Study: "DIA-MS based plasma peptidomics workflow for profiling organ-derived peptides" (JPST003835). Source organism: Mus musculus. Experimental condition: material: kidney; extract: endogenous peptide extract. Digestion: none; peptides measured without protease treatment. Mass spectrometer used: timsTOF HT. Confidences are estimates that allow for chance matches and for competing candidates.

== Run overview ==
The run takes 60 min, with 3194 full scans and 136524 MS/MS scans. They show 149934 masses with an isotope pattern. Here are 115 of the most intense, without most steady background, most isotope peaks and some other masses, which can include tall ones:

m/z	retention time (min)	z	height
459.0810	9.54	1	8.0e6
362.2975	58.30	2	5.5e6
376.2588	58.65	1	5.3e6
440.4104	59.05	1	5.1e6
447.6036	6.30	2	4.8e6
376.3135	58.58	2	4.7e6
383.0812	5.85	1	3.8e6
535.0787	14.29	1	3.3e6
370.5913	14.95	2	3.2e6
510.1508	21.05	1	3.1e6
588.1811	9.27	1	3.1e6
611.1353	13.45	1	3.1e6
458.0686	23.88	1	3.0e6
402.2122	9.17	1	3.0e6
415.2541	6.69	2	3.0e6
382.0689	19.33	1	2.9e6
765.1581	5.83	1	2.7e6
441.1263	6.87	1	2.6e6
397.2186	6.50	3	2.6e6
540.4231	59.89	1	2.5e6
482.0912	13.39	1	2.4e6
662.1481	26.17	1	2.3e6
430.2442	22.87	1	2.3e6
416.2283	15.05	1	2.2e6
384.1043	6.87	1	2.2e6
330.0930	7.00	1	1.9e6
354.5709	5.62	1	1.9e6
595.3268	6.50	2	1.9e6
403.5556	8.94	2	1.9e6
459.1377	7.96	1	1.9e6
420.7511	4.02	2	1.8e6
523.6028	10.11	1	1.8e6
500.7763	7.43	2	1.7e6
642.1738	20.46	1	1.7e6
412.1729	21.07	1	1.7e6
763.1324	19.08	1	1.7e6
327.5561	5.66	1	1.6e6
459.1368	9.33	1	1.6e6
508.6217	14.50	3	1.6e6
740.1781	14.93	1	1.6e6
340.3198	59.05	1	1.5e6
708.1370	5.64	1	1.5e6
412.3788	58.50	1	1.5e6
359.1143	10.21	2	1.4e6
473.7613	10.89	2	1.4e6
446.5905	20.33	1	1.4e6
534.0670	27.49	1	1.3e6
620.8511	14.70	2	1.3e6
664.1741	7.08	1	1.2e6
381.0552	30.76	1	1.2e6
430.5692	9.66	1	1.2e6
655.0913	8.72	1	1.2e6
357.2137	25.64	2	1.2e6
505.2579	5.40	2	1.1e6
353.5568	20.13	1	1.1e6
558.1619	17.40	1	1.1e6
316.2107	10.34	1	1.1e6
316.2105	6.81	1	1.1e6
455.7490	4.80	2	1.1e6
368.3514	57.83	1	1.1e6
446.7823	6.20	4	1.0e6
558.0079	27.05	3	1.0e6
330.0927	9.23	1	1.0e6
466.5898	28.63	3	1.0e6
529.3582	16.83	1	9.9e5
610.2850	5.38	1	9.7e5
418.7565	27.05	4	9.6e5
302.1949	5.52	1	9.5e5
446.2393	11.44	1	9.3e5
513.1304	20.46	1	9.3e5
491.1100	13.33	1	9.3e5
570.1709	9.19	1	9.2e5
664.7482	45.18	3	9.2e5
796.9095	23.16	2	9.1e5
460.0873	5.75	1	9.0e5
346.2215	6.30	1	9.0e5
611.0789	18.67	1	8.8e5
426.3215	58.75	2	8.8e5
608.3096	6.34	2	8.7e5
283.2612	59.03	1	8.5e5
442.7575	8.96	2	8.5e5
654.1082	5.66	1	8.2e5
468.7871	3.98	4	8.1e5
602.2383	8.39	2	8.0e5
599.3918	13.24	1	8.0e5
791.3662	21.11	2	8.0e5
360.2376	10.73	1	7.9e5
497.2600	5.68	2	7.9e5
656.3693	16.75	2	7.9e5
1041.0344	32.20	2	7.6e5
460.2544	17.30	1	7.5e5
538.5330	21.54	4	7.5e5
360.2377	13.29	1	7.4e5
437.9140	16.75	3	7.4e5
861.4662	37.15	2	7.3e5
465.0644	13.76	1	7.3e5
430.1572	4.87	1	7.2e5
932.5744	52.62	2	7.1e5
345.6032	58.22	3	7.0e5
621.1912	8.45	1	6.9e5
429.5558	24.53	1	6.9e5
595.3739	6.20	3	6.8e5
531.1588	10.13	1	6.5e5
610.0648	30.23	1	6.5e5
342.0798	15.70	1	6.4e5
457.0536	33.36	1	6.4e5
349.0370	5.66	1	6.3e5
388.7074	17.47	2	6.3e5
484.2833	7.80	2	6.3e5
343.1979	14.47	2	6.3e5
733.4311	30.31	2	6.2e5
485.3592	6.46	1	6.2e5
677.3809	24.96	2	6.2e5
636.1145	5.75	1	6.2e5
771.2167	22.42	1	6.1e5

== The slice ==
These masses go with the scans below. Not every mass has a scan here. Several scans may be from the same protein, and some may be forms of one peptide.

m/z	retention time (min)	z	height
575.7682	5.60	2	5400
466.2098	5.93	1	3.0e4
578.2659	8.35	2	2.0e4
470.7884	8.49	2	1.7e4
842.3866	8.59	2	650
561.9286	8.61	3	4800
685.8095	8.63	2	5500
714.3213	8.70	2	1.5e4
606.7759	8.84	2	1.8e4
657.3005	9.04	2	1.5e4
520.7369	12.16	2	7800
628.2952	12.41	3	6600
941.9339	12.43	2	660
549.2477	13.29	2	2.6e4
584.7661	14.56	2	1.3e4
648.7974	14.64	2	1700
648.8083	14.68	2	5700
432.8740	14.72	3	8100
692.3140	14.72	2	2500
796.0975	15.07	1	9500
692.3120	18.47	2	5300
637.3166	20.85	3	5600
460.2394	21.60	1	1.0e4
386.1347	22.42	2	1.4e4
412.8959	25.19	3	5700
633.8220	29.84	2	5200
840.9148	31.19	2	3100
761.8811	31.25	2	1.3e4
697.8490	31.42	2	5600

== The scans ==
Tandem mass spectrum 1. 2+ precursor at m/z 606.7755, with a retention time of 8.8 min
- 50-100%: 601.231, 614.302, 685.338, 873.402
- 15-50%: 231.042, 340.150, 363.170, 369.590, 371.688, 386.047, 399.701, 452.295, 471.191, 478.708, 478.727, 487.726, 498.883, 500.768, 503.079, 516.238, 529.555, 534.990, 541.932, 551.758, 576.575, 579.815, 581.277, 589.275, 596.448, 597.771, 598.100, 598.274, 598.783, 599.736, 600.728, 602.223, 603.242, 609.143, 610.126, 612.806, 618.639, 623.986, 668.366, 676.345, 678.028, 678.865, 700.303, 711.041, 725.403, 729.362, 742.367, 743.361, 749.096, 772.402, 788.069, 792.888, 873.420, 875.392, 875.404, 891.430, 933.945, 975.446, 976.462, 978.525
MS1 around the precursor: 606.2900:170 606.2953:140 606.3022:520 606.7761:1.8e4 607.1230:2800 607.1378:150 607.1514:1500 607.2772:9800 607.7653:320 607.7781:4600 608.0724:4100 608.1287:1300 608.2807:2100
Best candidate: NRGASQAGMTGY
Assignment confidence: 99%
Lower-ranked matches: none close
Source protein: Transgelin-2 (Tagln2, Q9WVA4) (or a close relative)
Fragment ions: 614.302 b(6), 873.402 b(9), 685.338 b(7), 598.274 precursor-H2O^2+ 13C, 742.367 b(8), 471.191 y(4), 597.771 precursor-H2O^2+, 478.727 b(10)-H2O^2+, 371.688 b(8)^2+, 487.726 b(10)^2+, 516.238 b(11)^2+, 340.150 y(3), 363.170 b(8)-NH3^2+

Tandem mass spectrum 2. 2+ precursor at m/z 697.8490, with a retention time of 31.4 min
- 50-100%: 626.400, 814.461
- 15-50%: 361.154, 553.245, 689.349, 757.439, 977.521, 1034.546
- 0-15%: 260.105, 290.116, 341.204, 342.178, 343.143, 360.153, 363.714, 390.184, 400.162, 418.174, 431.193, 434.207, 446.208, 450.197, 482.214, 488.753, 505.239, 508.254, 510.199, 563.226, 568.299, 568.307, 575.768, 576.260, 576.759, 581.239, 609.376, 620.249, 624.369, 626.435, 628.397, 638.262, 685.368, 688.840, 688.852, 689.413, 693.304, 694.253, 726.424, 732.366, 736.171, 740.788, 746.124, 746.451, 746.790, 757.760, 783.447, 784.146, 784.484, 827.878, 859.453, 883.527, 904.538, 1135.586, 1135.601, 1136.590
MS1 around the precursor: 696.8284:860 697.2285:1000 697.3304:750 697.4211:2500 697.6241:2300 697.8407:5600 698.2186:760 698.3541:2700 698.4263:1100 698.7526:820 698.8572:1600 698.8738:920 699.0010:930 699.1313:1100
Best candidate: AGMTGYGMPRQIL
Assignment confidence: 99%
Lower-ranked matches: none close
Source protein: Transgelin-2 (Tagln2, Q9WVA4)
Fragment ions: 626.400 y(5), 814.461 y(7), 1034.546 y(9), 977.521 y(8), 361.154 b(4), 757.439 y(6), 553.245 a(6), 418.174 b(5), 290.116 int. GMT, 568.299 y(10)^2+, 581.239 b(6), 1135.586 y(10), 400.162 b(5)-H2O, 563.226 b(6)-H2O, 620.249 b(7)-H2O, 688.840 precursor-H2O^2+, 575.768 b(11)^2+, 390.184 a(5), 609.376 y(5)-NH3, 260.105 b(3), 638.262 b(7), 343.143 b(4)-H2O

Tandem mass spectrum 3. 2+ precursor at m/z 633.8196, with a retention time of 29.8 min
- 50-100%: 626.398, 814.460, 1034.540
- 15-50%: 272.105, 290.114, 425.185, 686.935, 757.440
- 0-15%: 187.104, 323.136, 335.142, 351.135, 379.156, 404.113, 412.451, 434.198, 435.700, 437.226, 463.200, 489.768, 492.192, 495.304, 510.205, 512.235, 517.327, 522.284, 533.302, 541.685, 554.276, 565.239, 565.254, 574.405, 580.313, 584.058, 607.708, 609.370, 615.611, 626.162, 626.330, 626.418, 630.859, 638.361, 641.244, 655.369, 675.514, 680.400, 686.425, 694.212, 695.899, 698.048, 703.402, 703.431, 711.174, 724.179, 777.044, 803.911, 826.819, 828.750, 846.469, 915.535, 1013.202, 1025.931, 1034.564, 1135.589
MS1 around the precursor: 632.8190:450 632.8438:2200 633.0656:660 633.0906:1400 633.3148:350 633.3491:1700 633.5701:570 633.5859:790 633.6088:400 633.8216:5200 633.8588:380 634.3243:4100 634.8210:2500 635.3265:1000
Against scan 2, the neutral mass is about 128.06 Da lighter. The peaks in common include scan 2's y(5), y(6), y(7), y(9) and y(10). Moved by the same mass: scan 2's b(5) to 290.114 (b(3) here), b(7) to 510.205 (b(5) here).
Best candidate: MTGYGMPRQIL
Assignment confidence: 99%
Lower-ranked matches: none close
Source protein: Transgelin-2 (Tagln2, Q9WVA4)
Fragment ions: 626.398 y(5), 814.460 y(7), 1034.540 y(9), 757.440 y(6), 272.105 b(3)-H2O, 290.114 b(3), 510.205 b(5), 1135.589 y(10), 495.304 int. PRQI, 609.370 y(5)-NH3, 641.244 b(6), 492.192 b(5)-H2O

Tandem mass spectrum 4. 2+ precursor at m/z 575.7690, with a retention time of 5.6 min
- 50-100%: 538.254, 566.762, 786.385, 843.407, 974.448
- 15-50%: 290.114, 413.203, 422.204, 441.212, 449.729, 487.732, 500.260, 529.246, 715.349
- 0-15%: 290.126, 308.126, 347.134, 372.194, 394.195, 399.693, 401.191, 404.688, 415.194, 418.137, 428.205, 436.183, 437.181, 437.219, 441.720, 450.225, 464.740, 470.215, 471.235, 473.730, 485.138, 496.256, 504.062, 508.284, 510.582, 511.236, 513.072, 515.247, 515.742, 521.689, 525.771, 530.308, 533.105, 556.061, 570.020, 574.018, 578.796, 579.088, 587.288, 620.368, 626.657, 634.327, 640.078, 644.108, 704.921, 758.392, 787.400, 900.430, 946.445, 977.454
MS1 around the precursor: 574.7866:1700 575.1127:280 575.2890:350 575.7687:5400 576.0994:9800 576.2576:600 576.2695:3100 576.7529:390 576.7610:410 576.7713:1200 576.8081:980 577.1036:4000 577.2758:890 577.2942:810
Best candidate: TNRGASQAGMTG
Assignment confidence: 99%
Lower-ranked matches: none close
Source protein: Transgelin-2 (Tagln2, Q9WVA4)
Fragment ions: 843.407 b(9), 974.448 b(10), 538.254 b(11)^2+, 566.762 precursor-H2O^2+, 786.385 b(8), 715.349 b(7), 487.732 b(10)^2+, 500.260 b(5), 529.246 b(11)-H2O^2+, 422.204 b(9)^2+, 413.203 b(9)-H2O^2+, 290.114 y(3)-H2O, 587.288 b(6), 347.134 y(4)-H2O, 758.392 a(8), 372.194 b(3), 436.183 y(5), 308.126 y(3)

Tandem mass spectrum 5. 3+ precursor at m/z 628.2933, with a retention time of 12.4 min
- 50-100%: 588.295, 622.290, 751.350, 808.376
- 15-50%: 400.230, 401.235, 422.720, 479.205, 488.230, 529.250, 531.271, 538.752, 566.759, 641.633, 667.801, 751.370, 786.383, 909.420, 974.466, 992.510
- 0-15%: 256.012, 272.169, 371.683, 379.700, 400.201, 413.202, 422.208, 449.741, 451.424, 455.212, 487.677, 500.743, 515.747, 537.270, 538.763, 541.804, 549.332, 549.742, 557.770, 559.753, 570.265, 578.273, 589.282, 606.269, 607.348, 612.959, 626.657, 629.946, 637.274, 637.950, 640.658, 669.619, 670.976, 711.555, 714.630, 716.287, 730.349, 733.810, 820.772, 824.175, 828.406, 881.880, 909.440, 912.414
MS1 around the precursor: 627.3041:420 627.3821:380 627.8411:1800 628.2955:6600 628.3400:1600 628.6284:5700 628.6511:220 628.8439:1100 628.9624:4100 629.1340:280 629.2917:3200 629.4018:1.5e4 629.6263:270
Compared with scan 4, the neutral mass is about 732.33 Da heavier. Shared peaks include that scan's b(8), b(9)^2+ and b(10).
Best candidate: TNRGASQAGMTGYGMPRQ
Assignment confidence: 90%
Lower-ranked matches: none close
Source protein: Transgelin-2 (Tagln2, Q9WVA4)
Fragment ions: 808.376 y(7), 588.295 y(5), 751.350 y(6), 622.290 precursor-H2O^3+, 909.420 y(8), 566.759 b(12)^2+, 786.383 b(8), 531.271 y(4), 479.205 b(10)-NH3^2+, 400.230 y(3), 529.250 b(11)-H2O^2+, 667.801 b(14)-H2O^2+, 974.466 b(10), 422.208 b(9)^2+, 455.212 y(8)^2+, 413.202 b(9)-H2O^2+, 570.265 b(6)-NH3, 733.810 b(15)-NH3^2+

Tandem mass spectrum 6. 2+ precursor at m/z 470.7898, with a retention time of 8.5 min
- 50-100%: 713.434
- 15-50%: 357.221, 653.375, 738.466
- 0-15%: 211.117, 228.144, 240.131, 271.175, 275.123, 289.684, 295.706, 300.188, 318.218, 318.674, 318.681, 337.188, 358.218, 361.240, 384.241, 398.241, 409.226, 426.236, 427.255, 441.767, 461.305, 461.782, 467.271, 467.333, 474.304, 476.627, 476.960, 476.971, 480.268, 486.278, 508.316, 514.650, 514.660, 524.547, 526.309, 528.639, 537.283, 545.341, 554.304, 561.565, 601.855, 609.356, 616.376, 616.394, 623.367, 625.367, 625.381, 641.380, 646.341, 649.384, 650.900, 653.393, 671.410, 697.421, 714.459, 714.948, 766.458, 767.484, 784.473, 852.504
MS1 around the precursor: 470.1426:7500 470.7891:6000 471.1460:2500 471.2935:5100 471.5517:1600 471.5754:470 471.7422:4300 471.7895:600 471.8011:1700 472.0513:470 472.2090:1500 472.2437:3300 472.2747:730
Best candidate: ARPAASVLR
Assignment confidence: 99%
Lower-ranked matches: none close
Source protein: LEM domain-containing protein 2 (Lemd2, Q6DVA0)
Fragment ions: 713.434 y(7), 653.375 b(7), 357.221 y(7)^2+, 738.466 a(8), 554.304 b(6), 625.381 a(7), 228.144 b(2), 766.458 b(8), 545.341 y(5), 616.376 y(6), 211.117 b(2)-NH3, 271.175 y(2)-NH3, 461.782 precursor-H2O^2+, 474.304 y(4), 467.271 b(5), 526.309 a(6), 318.674 b(7)-NH3^2+, 537.283 b(6)-NH3, 852.504 y(8)-NH3, 426.236 int. PAASV

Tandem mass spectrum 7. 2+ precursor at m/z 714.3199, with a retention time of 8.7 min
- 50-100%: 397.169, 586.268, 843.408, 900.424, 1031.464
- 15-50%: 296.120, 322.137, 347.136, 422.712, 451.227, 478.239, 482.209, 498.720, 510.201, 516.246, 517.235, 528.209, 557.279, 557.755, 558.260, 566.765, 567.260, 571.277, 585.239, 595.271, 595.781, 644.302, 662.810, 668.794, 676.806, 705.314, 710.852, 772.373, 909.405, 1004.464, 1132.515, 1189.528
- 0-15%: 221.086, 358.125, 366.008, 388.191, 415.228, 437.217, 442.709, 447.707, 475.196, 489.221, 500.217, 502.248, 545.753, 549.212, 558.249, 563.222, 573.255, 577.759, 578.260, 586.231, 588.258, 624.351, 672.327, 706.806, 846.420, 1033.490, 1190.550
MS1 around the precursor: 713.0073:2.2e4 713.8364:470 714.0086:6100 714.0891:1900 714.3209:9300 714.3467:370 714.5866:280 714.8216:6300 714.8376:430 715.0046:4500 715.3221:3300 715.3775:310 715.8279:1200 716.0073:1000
Best candidate: GTNRGASQAGMTGYG
Assignment confidence: 99%
Lower-ranked matches: none close
Source protein: Transgelin-2 (Tagln2, Q9WVA4)
Fragment ions: 1031.464 b(11), 900.424 b(10), 843.408 b(9), 397.169 y(4), 586.268 b(13)-H2O^2+, 595.271 b(13)^2+, 566.765 b(12)^2+, 772.373 b(8), 557.279 b(6), 322.137 int. TGY, 558.260 b(12)-H2O^2+ 13C, 676.806 b(14)^2+, 644.302 b(7), 528.209 y(5), 557.755 b(12)-H2O^2+, 296.120 y(3), 705.314 precursor-H2O^2+, 585.239 y(6), 510.201 y(5)-H2O, 1189.528 b(13), 516.246 b(11)^2+, 347.136 int. GMTG, 1132.515 b(12), 578.260 y(12)^2+, 558.249 b(12)-NH3^2+

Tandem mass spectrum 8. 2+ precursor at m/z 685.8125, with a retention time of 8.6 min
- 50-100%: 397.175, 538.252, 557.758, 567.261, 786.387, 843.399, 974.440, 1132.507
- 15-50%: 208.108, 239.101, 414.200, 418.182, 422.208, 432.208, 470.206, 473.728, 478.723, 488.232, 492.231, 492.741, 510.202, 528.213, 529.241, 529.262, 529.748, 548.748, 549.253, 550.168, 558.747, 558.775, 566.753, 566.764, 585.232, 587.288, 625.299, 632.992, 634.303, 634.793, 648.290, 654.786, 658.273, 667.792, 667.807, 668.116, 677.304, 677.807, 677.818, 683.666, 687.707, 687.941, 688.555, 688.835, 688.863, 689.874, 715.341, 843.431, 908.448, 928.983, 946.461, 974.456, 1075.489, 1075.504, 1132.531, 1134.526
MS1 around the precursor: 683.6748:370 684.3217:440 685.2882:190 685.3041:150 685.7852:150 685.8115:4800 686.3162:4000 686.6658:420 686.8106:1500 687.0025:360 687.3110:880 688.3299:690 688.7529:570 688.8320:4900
Relative to scan 7, the neutral mass is about 57.01 Da lighter. Shared peaks include scan 7's y(4), y(5) and y(6). Moved by the same mass: scan 7's b(7) to 587.288 (b(6) here), b(8) to 715.341 (b(7) here), b(9) to 786.387 (b(8) here), b(10) to 843.399 (b(9) here), b(11) to 974.440 (b(10) here).
Best candidate: TNRGASQAGMTGYG
Assignment confidence: 99%
Lower-ranked matches: none close
Source protein: Transgelin-2 (Tagln2, Q9WVA4)
Fragment ions: 786.387 b(8), 557.758 b(12)-H2O^2+, 974.440 b(10), 538.252 b(11)^2+, 567.261 b(12)^2+ 13C, 1132.507 b(12), 843.399 b(9), 397.175 y(4), 715.341 b(7), 566.764 b(12)^2+, 585.232 y(6), 478.723 b(10)-H2O^2+, 529.748 b(11)-NH3^2+, 1075.489 b(11), 239.101 y(2), 422.208 b(9)^2+, 529.241 b(11)-H2O^2+, 648.290 b(13)^2+, 677.807 precursor-NH3^2+ 13C, 677.304 precursor-NH3^2+, 510.202 y(5)-H2O, 587.288 b(6), 528.213 y(5)

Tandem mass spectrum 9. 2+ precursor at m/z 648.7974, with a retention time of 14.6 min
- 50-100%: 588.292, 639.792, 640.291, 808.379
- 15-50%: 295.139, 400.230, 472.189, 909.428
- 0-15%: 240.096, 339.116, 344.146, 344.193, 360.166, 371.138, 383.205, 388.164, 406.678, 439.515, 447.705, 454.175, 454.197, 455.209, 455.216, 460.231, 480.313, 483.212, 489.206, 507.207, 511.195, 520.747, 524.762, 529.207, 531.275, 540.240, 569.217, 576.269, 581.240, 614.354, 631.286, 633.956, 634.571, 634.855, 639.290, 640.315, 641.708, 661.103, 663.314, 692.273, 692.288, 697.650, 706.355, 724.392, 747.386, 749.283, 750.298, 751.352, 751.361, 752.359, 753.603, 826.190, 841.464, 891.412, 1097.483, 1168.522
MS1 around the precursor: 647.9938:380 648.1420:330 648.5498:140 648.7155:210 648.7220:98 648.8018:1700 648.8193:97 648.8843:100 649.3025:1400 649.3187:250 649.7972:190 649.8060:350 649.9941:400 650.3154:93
Against scan 5, this peptide measures about 586.28 Da lighter. Shared peaks include scan 5's y(3), y(4), y(5), y(6), y(7), y(8) and y(8)^2+.
Best candidate: QAGMTGYGMPRQ
Assignment confidence: 99%
Lower-ranked matches: none close
Source protein: Transgelin-2 (Tagln2, Q9WVA4) (or a close relative)
Fragment ions: 640.291 precursor-NH3^2+, 639.792 precursor-H2O^2+, 588.292 y(5), 808.379 y(7), 909.428 y(8), 400.230 y(3), 472.189 b(5)-NH3, 383.205 y(3)-NH3, 1097.483 y(10), 531.275 y(4), 529.207 b(6)-NH3, 371.138 b(4)-NH3, 388.164 b(4), 749.283 b(8)-NH3, 751.352 y(6), 1168.522 y(11), 489.206 b(5), 891.412 y(8)-H2O, 692.273 b(7)-NH3, 240.096 b(3)-NH3, 540.240 y(10)-H2O^2+, 455.216 y(8)^2+

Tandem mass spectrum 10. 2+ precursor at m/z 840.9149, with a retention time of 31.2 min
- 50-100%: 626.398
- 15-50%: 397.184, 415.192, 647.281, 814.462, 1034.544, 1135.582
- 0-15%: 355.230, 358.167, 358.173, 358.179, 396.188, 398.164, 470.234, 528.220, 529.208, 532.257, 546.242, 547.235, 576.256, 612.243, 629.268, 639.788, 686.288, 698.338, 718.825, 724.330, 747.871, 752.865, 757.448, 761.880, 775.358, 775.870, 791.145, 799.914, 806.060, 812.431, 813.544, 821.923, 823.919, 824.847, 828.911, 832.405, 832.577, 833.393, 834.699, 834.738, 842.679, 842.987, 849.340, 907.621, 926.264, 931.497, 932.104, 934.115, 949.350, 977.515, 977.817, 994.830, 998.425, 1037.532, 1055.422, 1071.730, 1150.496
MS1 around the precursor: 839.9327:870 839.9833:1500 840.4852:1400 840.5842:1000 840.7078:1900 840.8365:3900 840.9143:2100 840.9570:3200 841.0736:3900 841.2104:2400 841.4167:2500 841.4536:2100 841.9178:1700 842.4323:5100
Relative to scan 2, the neutral mass is about 286.13 Da heavier. Shared peaks include scan 2's y(5), y(6), y(7), y(8), y(9) and y(10). Shifted by that mass, divided by the ion's charge: scan 2's b(3) to 546.242 (b(6) here), b(4) to 647.281 (b(7) here), b(11)^2+ to 718.825 (b(14)^2+ here).
Best candidate: ASQAGMTGYGMPRQIL
Assignment confidence: 99%
Lower-ranked matches: none close
Source protein: Transgelin-2 (Tagln2, Q9WVA4)
Fragment ions: 626.398 y(5), 814.462 y(7), 1034.544 y(9), 1135.582 y(10), 647.281 b(7), 397.184 b(5)-H2O, 415.192 b(5), 977.515 y(8), 775.358 b(15)^2+, 718.825 b(14)^2+, 757.448 y(6), 1055.422 b(11), 629.268 b(7)-H2O, 832.405 precursor-NH3^2+, 546.242 b(6), 752.865 y(14)-H2O^2+, 761.880 y(14)^2+, 358.173 b(4), 398.164 b(5)-NH3, 529.208 b(6)-NH3, 528.220 b(6)-H2O, 849.340 b(9)-H2O, 686.288 b(8)-H2O

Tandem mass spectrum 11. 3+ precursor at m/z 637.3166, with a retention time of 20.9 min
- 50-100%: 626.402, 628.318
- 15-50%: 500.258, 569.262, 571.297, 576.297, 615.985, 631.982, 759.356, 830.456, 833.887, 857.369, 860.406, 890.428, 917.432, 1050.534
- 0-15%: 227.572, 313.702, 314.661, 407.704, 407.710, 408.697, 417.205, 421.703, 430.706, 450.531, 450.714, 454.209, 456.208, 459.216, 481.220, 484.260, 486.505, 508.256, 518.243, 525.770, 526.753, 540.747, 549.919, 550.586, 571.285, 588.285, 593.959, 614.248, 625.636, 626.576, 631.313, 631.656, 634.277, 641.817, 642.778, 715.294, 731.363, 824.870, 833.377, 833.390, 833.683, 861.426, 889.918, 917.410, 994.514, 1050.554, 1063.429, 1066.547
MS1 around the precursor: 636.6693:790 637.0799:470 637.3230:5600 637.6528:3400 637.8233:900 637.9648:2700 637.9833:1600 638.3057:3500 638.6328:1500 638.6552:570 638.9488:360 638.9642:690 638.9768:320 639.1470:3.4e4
Relative to scan 10, this peptide measures about 229.11 Da heavier. Recurring here: scan 10's y(5). Shifted by that mass, divided by the ion's charge: that scan's b(14)^2+ to 833.377 (b(16)^2+ here), b(15)^2+ to 889.918 (b(17)^2+ here).
Best candidate: RGASQAGMTGYGM[+15.9949]PRQIL
Assignment confidence: 99%
Lower-ranked matches: none close
Source protein: Transgelin-2 (Tagln2, Q9WVA4)
Fragment ions: 628.318 b(7), 626.402 y(5), 759.356 b(8), 830.456 y(7), 500.258 b(5), 576.297 y(10)^2+, 860.406 b(9), 615.985 precursor-CH4SO^3+, 571.297 b(6), 917.432 b(10), 569.262 b(12)^2+, 1050.534 y(9), 430.706 b(9)^2+, 459.216 b(10)^2+, 314.661 b(7)^2+, 631.313 precursor-H2O^3+, 540.747 b(11)^2+, 833.377 b(16)^2+, 421.703 b(9)-H2O^2+, 642.778 b(13)^2+, 313.702 y(5)^2+, 525.770 y(9)^2+, 889.918 b(17)^2+, 641.817 y(11)^2+, 731.363 a(8), 824.870 b(16)-NH3^2+

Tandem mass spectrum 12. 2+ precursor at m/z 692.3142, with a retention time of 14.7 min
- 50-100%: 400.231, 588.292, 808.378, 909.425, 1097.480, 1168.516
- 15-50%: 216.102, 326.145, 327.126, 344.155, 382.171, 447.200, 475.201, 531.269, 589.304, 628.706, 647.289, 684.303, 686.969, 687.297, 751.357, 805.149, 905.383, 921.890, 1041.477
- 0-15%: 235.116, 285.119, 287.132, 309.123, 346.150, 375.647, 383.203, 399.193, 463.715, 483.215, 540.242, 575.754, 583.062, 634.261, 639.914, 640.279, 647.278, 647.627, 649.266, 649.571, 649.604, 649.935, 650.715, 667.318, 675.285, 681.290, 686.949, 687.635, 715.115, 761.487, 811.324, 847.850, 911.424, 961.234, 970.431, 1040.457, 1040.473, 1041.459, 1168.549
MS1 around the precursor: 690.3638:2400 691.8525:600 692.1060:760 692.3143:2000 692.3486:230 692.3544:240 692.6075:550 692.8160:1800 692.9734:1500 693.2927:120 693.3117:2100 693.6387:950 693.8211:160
Compared with scan 9, this peptide measures about 87.03 Da heavier. Recurring here: that scan's y(3), y(4), y(5), y(6), y(7), y(8), y(10) and y(11). Moved by the same mass: that scan's b(4) to 475.201 (b(5) here).
Best candidate: SQAGMTGYGMPRQ
Assignment confidence: 99%
Lower-ranked matches: none close
Source protein: Transgelin-2 (Tagln2, Q9WVA4) (or a close relative)
Fragment ions: 909.425 y(8), 808.378 y(7), 588.292 y(5), 1168.516 y(11), 400.231 y(3), 1097.480 y(10), 751.357 y(6), 326.145 b(4)-H2O, 344.155 b(4), 531.269 y(4), 475.201 b(5), 216.102 b(2), 327.126 b(4)-NH3, 447.200 a(5), 575.754 y(11)-H2O^2+, 640.279 y(12)-NH3^2+, 1041.459 y(9) 13C, 383.203 y(3)-NH3, 287.132 b(3), 1040.457 y(9), 540.242 y(10)-H2O^2+

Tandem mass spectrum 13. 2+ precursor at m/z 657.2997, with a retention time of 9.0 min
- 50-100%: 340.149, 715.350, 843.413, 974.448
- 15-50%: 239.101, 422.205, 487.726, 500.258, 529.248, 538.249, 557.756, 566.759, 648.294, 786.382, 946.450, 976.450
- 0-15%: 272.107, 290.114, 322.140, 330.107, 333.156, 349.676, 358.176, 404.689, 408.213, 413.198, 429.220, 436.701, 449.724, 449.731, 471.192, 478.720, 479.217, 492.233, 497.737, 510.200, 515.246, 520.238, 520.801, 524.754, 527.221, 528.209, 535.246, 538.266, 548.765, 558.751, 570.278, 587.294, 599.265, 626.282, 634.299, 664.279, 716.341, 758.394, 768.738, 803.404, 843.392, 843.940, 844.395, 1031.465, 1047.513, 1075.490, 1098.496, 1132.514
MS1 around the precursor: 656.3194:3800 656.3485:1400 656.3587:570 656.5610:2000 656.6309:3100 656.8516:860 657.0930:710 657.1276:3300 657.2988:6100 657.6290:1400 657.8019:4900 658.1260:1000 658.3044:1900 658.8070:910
Compared with scan 8, this peptide measures about 57.03 Da lighter. Shared peaks include scan 8's b(8), b(9), b(9)^2+, b(10), b(11), b(11)^2+, b(12) and b(12)^2+. Moved by the same mass: that scan's y(4) to 340.149 (y(3) here), y(5) to 471.192 (y(4) here), y(6) to 528.209 (y(5) here).
Best candidate: TNRGASQAGMTGY
Assignment confidence: 99%
Lower-ranked matches: none close
Source protein: Transgelin-2 (Tagln2, Q9WVA4)
Fragment ions: 974.448 b(10), 340.149 y(3), 843.413 b(9), 715.350 b(7), 648.294 precursor-H2O^2+, 529.248 b(11)-H2O^2+, 786.382 b(8), 538.249 b(11)^2+, 422.205 b(9)^2+, 239.101 y(2), 500.258 b(5), 566.759 b(12)^2+, 487.726 b(10)^2+, 946.450 a(10), 557.756 b(12)-H2O^2+, 1132.514 b(12), 1075.490 b(11), 413.198 b(9)-H2O^2+, 758.394 a(8), 510.200 y(5)-H2O, 479.217 b(10)-NH3^2+, 528.209 y(5), 471.192 y(4), 478.720 b(10)-H2O^2+, 358.176 b(7)^2+, 290.114 int. GMT, 1098.496 y(11), 587.294 b(6), 429.220 b(4), 272.107 int. GMT-H2O, 322.140 y(3)-H2O

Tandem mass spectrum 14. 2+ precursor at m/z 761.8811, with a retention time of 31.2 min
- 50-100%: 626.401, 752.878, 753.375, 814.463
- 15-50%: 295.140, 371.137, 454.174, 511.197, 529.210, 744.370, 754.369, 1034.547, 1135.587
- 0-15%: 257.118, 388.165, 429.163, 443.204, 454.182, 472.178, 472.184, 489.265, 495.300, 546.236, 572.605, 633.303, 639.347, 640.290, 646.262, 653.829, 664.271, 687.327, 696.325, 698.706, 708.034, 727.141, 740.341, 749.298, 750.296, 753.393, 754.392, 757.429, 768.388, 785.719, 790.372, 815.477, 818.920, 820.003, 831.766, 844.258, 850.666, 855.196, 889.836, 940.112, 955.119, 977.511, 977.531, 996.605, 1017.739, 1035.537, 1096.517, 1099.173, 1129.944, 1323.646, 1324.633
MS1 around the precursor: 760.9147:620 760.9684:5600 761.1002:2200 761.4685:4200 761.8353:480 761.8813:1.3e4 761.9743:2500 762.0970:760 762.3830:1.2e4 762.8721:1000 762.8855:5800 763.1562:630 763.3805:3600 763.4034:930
Relative to scan 2, the neutral mass is about 128.06 Da heavier. Shared peaks include scan 2's y(5), y(6), y(7), y(8), y(9) and y(10). Shifted by that mass: that scan's b(3) to 388.165 (b(4) here), b(5) to 546.236 (b(6) here).
Best candidate: QAGMTGYGMPRQIL
Assignment confidence: 99%
Lower-ranked matches: none close
Source protein: Transgelin-2 (Tagln2, Q9WVA4)
Fragment ions: 753.375 precursor-NH3^2+, 626.401 y(5), 752.878 precursor-H2O^2+, 814.463 y(7), 1034.547 y(9), 1135.587 y(10), 529.210 b(6)-NH3, 371.137 b(4)-NH3, 749.298 b(8)-NH3, 388.165 b(4), 757.429 y(6), 472.184 b(5)-NH3, 1323.646 y(12), 687.327 b(13)-H2O^2+, 495.300 int. PRQI, 546.236 b(6), 653.829 y(12)-NH3^2+, 977.531 y(8), 489.265 y(8)^2+, 696.325 b(13)^2+

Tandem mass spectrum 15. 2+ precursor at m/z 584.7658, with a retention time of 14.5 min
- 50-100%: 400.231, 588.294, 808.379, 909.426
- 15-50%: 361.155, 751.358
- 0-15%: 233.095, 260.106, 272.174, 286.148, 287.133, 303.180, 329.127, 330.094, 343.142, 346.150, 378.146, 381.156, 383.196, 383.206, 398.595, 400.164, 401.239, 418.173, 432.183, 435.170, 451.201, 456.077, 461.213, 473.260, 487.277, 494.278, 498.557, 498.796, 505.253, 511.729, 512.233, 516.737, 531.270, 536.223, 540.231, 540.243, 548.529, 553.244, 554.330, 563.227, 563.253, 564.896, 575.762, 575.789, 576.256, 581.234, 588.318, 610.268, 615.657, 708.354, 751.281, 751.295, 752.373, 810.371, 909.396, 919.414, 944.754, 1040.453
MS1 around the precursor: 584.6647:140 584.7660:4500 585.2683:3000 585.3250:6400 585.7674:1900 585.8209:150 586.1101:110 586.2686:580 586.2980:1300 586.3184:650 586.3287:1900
Relative to scan 9, this peptide measures about 128.06 Da lighter. Shared peaks include scan 9's y(3), y(4), y(5), y(6), y(7) and y(8). Moved by the same mass: scan 9's b(4) to 260.106 (b(3) here), y(11) to 1040.453 (y(9) here).
Best candidate: AGMTGYGMPRQ
Assignment confidence: 99%
Lower-ranked matches: none close
Source protein: Transgelin-2 (Tagln2, Q9WVA4) (or a close relative)
Fragment ions: 588.294 y(5), 808.379 y(7), 909.426 y(8), 400.231 y(3), 751.358 y(6), 361.155 b(4), 531.270 y(4), 400.164 b(5)-H2O, 512.233 b(10)^2+ 13C, 511.729 b(10)^2+, 418.173 b(5), 303.180 y(2), 751.295 b(8)-H2O, 575.762 precursor-H2O^2+, 553.244 a(6), 1040.453 y(9), 260.106 b(3), 383.206 y(3)-NH3, 581.234 b(6), 563.227 b(6)-H2O, 343.142 b(4)-H2O, 286.148 y(2)-NH3, 576.256 precursor-NH3^2+, 233.095 int. MT, 540.243 y(10)-H2O^2+

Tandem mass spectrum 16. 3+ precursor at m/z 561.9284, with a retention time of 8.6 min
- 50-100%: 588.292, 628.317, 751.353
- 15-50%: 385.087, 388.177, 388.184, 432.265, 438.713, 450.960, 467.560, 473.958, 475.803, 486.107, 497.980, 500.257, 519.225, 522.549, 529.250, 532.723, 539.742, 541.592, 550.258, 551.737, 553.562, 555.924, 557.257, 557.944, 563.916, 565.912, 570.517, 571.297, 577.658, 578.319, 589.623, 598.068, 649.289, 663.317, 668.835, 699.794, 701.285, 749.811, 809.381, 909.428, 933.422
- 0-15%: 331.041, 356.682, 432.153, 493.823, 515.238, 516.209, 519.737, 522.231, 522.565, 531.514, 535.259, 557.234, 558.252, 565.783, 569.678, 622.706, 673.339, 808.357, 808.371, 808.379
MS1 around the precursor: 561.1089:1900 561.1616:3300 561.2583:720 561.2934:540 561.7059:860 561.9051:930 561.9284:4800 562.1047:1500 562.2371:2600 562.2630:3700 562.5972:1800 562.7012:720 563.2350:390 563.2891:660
Compared with scan 11, the neutral mass is about 226.16 Da lighter. Shared peaks include that scan's b(5), b(6) and b(7).
Best candidate: RGASQAGM[+15.9949]TGYGMPRQ
Assignment confidence: 90%
Lower-ranked matches: none close
Source protein: Transgelin-2 (Tagln2, Q9WVA4)
Fragment ions: 588.292 y(5), 751.353 y(6), 628.317 b(7), 500.257 b(5), 555.924 precursor-H2O^3+, 571.297 b(6), 539.742 b(11)-H2O^2+, 909.428 y(8), 388.177 b(8)^2+, 933.422 b(10), 519.737 y(9)-H2O^2+, 808.379 y(7)

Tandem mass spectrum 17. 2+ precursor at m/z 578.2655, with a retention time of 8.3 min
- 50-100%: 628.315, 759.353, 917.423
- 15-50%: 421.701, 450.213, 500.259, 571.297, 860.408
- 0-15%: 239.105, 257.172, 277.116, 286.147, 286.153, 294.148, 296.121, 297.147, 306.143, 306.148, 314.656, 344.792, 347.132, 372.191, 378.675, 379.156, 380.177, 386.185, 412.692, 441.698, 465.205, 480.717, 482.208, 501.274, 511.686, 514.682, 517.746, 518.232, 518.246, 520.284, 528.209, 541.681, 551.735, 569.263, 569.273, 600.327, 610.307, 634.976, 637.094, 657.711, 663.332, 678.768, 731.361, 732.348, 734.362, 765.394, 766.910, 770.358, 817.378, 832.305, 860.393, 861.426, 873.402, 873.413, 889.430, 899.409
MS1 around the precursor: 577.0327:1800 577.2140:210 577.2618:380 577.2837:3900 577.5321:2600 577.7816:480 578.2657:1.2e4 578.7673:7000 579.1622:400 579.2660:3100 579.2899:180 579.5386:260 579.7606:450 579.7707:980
Compared with scan 8, this peptide measures about 215.09 Da lighter. The peaks in common include that scan's y(2) and y(5). Shifted by that mass, divided by the ion's charge: scan 8's b(7) to 500.259 (b(5) here), b(8) to 571.297 (b(6) here), b(9) to 628.315 (b(7) here), b(9)^2+ to 314.656 (b(7)^2+ here), b(10) to 759.353 (b(8) here).
Best candidate: RGASQAGMTGYG
Assignment confidence: 99%
Lower-ranked matches: none close
Source protein: Transgelin-2 (Tagln2, Q9WVA4) (or a close relative)
Fragment ions: 917.423 b(10), 759.353 b(8), 628.315 b(7), 860.408 b(9), 450.213 b(10)-H2O^2+, 421.701 b(9)-H2O^2+, 571.297 b(6), 500.259 b(5), 314.656 b(7)^2+, 380.177 b(8)^2+, 569.263 precursor-H2O^2+, 731.361 a(8), 306.148 b(7)-NH3^2+, 286.153 b(6)^2+, 296.121 y(3), 610.307 b(7)-H2O, 379.156 y(4)-H2O, 257.172 a(3), 239.105 y(2), 889.430 a(10), 528.209 y(5), 899.409 b(10)-H2O

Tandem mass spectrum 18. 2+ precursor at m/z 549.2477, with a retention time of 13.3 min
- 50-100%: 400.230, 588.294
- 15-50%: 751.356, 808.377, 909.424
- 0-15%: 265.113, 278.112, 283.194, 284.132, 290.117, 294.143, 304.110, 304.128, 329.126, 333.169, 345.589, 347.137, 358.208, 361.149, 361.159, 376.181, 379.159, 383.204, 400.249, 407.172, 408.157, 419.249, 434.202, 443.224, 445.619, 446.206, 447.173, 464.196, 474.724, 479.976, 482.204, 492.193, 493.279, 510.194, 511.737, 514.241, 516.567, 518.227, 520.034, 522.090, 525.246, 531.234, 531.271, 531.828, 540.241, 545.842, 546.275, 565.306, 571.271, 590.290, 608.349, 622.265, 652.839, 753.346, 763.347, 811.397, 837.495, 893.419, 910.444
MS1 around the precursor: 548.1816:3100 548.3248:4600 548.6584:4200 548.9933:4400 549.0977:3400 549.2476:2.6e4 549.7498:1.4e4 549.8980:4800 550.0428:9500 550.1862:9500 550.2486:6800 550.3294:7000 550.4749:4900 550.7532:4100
Relative to scan 15, the neutral mass is about 71.04 Da lighter. Shared peaks include that scan's y(3), y(4), y(5), y(6), y(7) and y(8). Moved by the same mass: that scan's b(4) to 290.117 (b(3) here), b(5) to 347.137 (b(4) here).
Best candidate: GMTGYGMPRQ
Assignment confidence: 99%
Lower-ranked matches: none close
Source protein: Transgelin-2 (Tagln2, Q9WVA4) (or a close relative)
Fragment ions: 588.294 y(5), 400.230 y(3), 808.377 y(7), 751.356 y(6), 909.424 y(8), 531.271 y(4), 383.204 y(3)-NH3, 540.241 precursor-H2O^2+, 329.126 b(4)-H2O, 290.117 b(3), 446.206 y(8)-H2O^2+, 376.181 y(6)^2+, 492.193 b(5)-H2O, 347.137 b(4), 278.112 int. GYG, 514.241 y(4)-NH3, 379.159 int. TGYG, 571.271 y(5)-NH3

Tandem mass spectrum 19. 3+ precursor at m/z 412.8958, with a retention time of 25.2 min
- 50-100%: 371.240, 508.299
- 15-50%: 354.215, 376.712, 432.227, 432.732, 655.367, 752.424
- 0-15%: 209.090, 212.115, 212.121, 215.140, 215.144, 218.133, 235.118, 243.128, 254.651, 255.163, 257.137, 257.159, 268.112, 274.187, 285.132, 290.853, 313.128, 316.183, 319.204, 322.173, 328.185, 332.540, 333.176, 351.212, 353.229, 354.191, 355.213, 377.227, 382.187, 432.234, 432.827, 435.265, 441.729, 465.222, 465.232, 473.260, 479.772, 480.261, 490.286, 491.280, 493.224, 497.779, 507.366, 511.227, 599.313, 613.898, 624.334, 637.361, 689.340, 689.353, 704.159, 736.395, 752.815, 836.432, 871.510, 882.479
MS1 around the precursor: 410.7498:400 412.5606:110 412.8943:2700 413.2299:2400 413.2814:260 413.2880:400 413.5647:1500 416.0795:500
Best candidate: EILEPFHPVR
Assignment confidence: 99%
Lower-ranked matches: none close
Source protein: NADH dehydrogenase [ubiquinone] 1 subunit C2 (Ndufc2, Q9CQ54)
Fragment ions: 371.240 y(3), 508.299 y(4), 752.424 y(6), 655.367 y(5), 376.712 y(6)^2+, 354.215 y(3)-NH3, 432.227 y(7)-H2O^2+, 382.187 int. PFH, 254.651 y(4)^2+, 215.140 a(2), 257.159 y(2)-NH3, 490.286 y(4)-H2O, 491.280 y(4)-NH3, 497.779 y(8)^2+, 285.132 int. FH, 274.187 y(2), 353.229 y(3)-H2O, 511.227 int. EPFH, 235.118 int. HP, 328.185 y(5)^2+

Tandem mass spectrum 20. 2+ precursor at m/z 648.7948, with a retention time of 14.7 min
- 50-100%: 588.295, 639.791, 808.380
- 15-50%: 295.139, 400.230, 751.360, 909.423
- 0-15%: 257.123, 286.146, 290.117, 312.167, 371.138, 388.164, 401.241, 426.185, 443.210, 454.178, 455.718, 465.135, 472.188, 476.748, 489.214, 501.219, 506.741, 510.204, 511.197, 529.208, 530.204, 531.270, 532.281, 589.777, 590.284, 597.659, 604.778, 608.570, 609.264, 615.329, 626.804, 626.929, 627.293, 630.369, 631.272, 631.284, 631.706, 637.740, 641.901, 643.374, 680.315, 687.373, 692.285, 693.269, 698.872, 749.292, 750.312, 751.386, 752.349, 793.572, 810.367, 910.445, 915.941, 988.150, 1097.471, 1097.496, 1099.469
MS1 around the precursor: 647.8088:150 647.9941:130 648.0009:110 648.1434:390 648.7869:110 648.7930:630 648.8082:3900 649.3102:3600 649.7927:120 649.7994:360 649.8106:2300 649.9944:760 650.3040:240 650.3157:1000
The same precursor as scan 9 and at about the same time. The peaks in common include scan 9's b(5), y(3), y(4), y(5), y(6), y(7), y(8) and y(10).
Best candidate: QAGMTGYGMPRQ
Assignment confidence: 99%
Lower-ranked matches: none close
Source protein: Transgelin-2 (Tagln2, Q9WVA4) (or a close relative)
Fragment ions: 639.791 precursor-H2O^2+, 588.295 y(5), 808.380 y(7), 400.230 y(3), 909.423 y(8), 751.360 y(6), 472.188 b(5)-NH3, 529.208 b(6)-NH3, 489.214 b(5), 257.123 b(3), 749.292 b(8)-NH3, 371.138 b(4)-NH3, 1097.496 y(10), 388.164 b(4), 290.117 int. GMT, 531.270 y(4), 286.146 y(2)-NH3

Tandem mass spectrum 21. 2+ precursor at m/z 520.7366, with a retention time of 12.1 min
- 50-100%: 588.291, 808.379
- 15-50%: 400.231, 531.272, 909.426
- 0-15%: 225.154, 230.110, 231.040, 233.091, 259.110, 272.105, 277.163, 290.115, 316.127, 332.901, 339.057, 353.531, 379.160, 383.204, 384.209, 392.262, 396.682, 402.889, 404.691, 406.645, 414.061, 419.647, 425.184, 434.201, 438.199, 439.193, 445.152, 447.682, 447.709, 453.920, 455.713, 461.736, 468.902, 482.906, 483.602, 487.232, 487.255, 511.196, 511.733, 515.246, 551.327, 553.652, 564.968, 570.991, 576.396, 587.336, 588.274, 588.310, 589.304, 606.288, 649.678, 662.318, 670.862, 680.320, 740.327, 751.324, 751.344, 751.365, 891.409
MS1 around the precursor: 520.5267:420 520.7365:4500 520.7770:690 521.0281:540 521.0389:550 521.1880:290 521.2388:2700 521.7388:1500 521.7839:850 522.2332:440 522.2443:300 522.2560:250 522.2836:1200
Against scan 18, the neutral mass is about 57.02 Da lighter. The peaks in common include that scan's y(3), y(4), y(5), y(6), y(7) and y(8). Shifted by that mass: that scan's b(3) to 233.091 (b(2) here), b(4) to 290.115 (b(3) here).
Best candidate: MTGYGMPRQ
Assignment confidence: 99%
Lower-ranked matches: none close
Source protein: Transgelin-2 (Tagln2, Q9WVA4) (or a close relative)
Fragment ions: 588.291 y(5), 808.379 y(7), 400.231 y(3), 909.426 y(8), 531.272 y(4), 751.365 y(6), 272.105 b(3)-H2O, 233.091 b(2), 290.115 b(3), 447.709 b(8)^2+, 511.733 precursor-H2O^2+, 891.409 y(8)-H2O, 383.204 y(3)-NH3, 379.160 int. TGYG, 404.691 y(7)^2+, 439.193 b(8)-NH3^2+

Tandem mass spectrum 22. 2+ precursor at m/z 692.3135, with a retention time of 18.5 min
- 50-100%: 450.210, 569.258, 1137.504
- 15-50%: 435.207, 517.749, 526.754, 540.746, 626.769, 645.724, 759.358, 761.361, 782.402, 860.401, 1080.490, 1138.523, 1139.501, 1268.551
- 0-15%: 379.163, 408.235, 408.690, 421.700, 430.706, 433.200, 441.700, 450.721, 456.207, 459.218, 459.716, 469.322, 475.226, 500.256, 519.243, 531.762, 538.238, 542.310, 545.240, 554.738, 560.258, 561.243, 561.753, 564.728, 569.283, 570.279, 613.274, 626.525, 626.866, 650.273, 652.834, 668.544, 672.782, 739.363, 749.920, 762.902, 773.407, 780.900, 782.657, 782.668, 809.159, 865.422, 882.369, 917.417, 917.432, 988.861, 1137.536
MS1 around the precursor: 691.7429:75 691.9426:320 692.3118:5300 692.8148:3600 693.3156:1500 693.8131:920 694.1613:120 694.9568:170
Relative to scan 17, the neutral mass is about 228.10 Da heavier. Shared peaks include scan 17's b(5), b(8), b(9) and b(10).
Best candidate: RGASQAGMTGYGMP
Assignment confidence: 99%
Lower-ranked matches: none close
Source protein: Transgelin-2 (Tagln2, Q9WVA4)
Fragment ions: 569.258 b(12)^2+, 1137.504 b(12), 450.210 b(10)-H2O^2+, 759.358 b(8), 540.746 b(11)^2+, 1080.490 b(11), 860.401 b(9), 1268.551 b(13), 459.716 b(10)^2+ 13C, 560.258 b(12)-H2O^2+, 421.700 b(9)-H2O^2+, 430.706 b(9)^2+, 459.218 b(10)^2+, 917.432 b(10), 379.163 int. TGYG, 500.256 b(5)

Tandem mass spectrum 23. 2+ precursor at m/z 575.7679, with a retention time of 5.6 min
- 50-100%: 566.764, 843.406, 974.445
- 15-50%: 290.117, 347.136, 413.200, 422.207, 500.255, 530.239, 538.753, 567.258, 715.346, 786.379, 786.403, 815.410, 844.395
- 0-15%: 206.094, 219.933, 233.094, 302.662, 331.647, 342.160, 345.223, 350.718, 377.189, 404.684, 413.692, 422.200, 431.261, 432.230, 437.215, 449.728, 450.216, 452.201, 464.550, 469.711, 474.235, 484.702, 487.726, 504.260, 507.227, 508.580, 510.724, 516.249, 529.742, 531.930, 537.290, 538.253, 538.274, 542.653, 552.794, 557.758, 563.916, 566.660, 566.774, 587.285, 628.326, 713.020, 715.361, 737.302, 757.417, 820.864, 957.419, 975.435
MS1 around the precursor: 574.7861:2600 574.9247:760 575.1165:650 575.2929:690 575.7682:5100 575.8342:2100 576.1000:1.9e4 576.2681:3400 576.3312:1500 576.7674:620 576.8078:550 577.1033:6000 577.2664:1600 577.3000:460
The same precursor as scan 4 and at about the same time. Recurring here: that scan's b(6), b(7), b(8), b(9), b(9)^2+, b(10), b(10)^2+ and b(11)^2+.
Best candidate: TNRGASQAGMTG
Assignment confidence: 99%
Lower-ranked matches: none close
Source protein: Transgelin-2 (Tagln2, Q9WVA4)
Fragment ions: 843.406 b(9), 974.445 b(10), 566.764 precursor-H2O^2+, 786.379 b(8), 347.136 y(4)-H2O, 715.346 b(7), 500.255 b(5), 422.207 b(9)^2+, 413.200 b(9)-H2O^2+, 815.410 a(9), 538.753 b(11)^2+ 13C, 567.258 precursor-NH3^2+, 290.117 y(3)-H2O, 538.253 b(11)^2+, 413.692 b(9)-NH3^2+, 487.726 b(10)^2+, 233.094 int. MT, 957.419 b(10)-NH3, 529.742 b(11)-NH3^2+, 587.285 b(6)

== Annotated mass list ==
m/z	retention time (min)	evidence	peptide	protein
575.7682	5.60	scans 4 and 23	TNRGASQAGMTG	Tagln2
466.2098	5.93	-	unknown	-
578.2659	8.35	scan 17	RGASQAGMTGYG	Tagln2 (or a close relative)
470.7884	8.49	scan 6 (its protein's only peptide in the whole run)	ARPAASVLR	Lemd2 (rests on one peptide)
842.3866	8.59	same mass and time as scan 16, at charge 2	RGASQAGM[+15.9949]TGYGMPRQ	Tagln2
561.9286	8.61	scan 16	RGASQAGM[+15.9949]TGYGMPRQ	Tagln2
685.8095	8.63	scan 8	TNRGASQAGMTGYG	Tagln2
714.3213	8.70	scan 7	GTNRGASQAGMTGYG	Tagln2
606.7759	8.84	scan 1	NRGASQAGMTGY	Tagln2 (or a close relative)
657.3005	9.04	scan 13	TNRGASQAGMTGY	Tagln2
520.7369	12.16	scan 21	MTGYGMPRQ	Tagln2 (or a close relative)
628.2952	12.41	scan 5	TNRGASQAGMTGYGMPRQ	Tagln2
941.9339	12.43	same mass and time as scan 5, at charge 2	TNRGASQAGMTGYGMPRQ	Tagln2
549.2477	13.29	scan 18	GMTGYGMPRQ	Tagln2 (or a close relative)
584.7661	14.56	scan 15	AGMTGYGMPRQ	Tagln2 (or a close relative)
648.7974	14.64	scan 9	QAGMTGYGMPRQ	Tagln2 (or a close relative)
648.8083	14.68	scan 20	QAGMTGYGMPRQ	Tagln2 (or a close relative)
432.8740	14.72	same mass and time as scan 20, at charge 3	QAGMTGYGMPRQ	Tagln2 (or a close relative)
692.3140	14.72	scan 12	SQAGMTGYGMPRQ	Tagln2 (or a close relative)
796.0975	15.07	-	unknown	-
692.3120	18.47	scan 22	RGASQAGMTGYGMP	Tagln2
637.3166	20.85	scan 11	RGASQAGMTGYGM[+15.9949]PRQIL	Tagln2
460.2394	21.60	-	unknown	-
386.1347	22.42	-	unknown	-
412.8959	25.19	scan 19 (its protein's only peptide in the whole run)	EILEPFHPVR	Ndufc2 (rests on one peptide)
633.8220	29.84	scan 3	MTGYGMPRQIL	Tagln2
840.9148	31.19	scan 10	ASQAGMTGYGMPRQIL	Tagln2
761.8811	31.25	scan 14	QAGMTGYGMPRQIL	Tagln2
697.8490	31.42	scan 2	AGMTGYGMPRQIL	Tagln2

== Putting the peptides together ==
- Scans 1, 2, 3, 4, 5, 7, 8, 9, 10, 11, 12, 13, 14, 15, 16, 17, 18, 20, 21, 22 and 23: 19 peptides of Transgelin-2 (Tagln2, Q9WVA4). These scans cover residues 179-199 of its 199 residues. 7 of the peptides could also come from a close relative.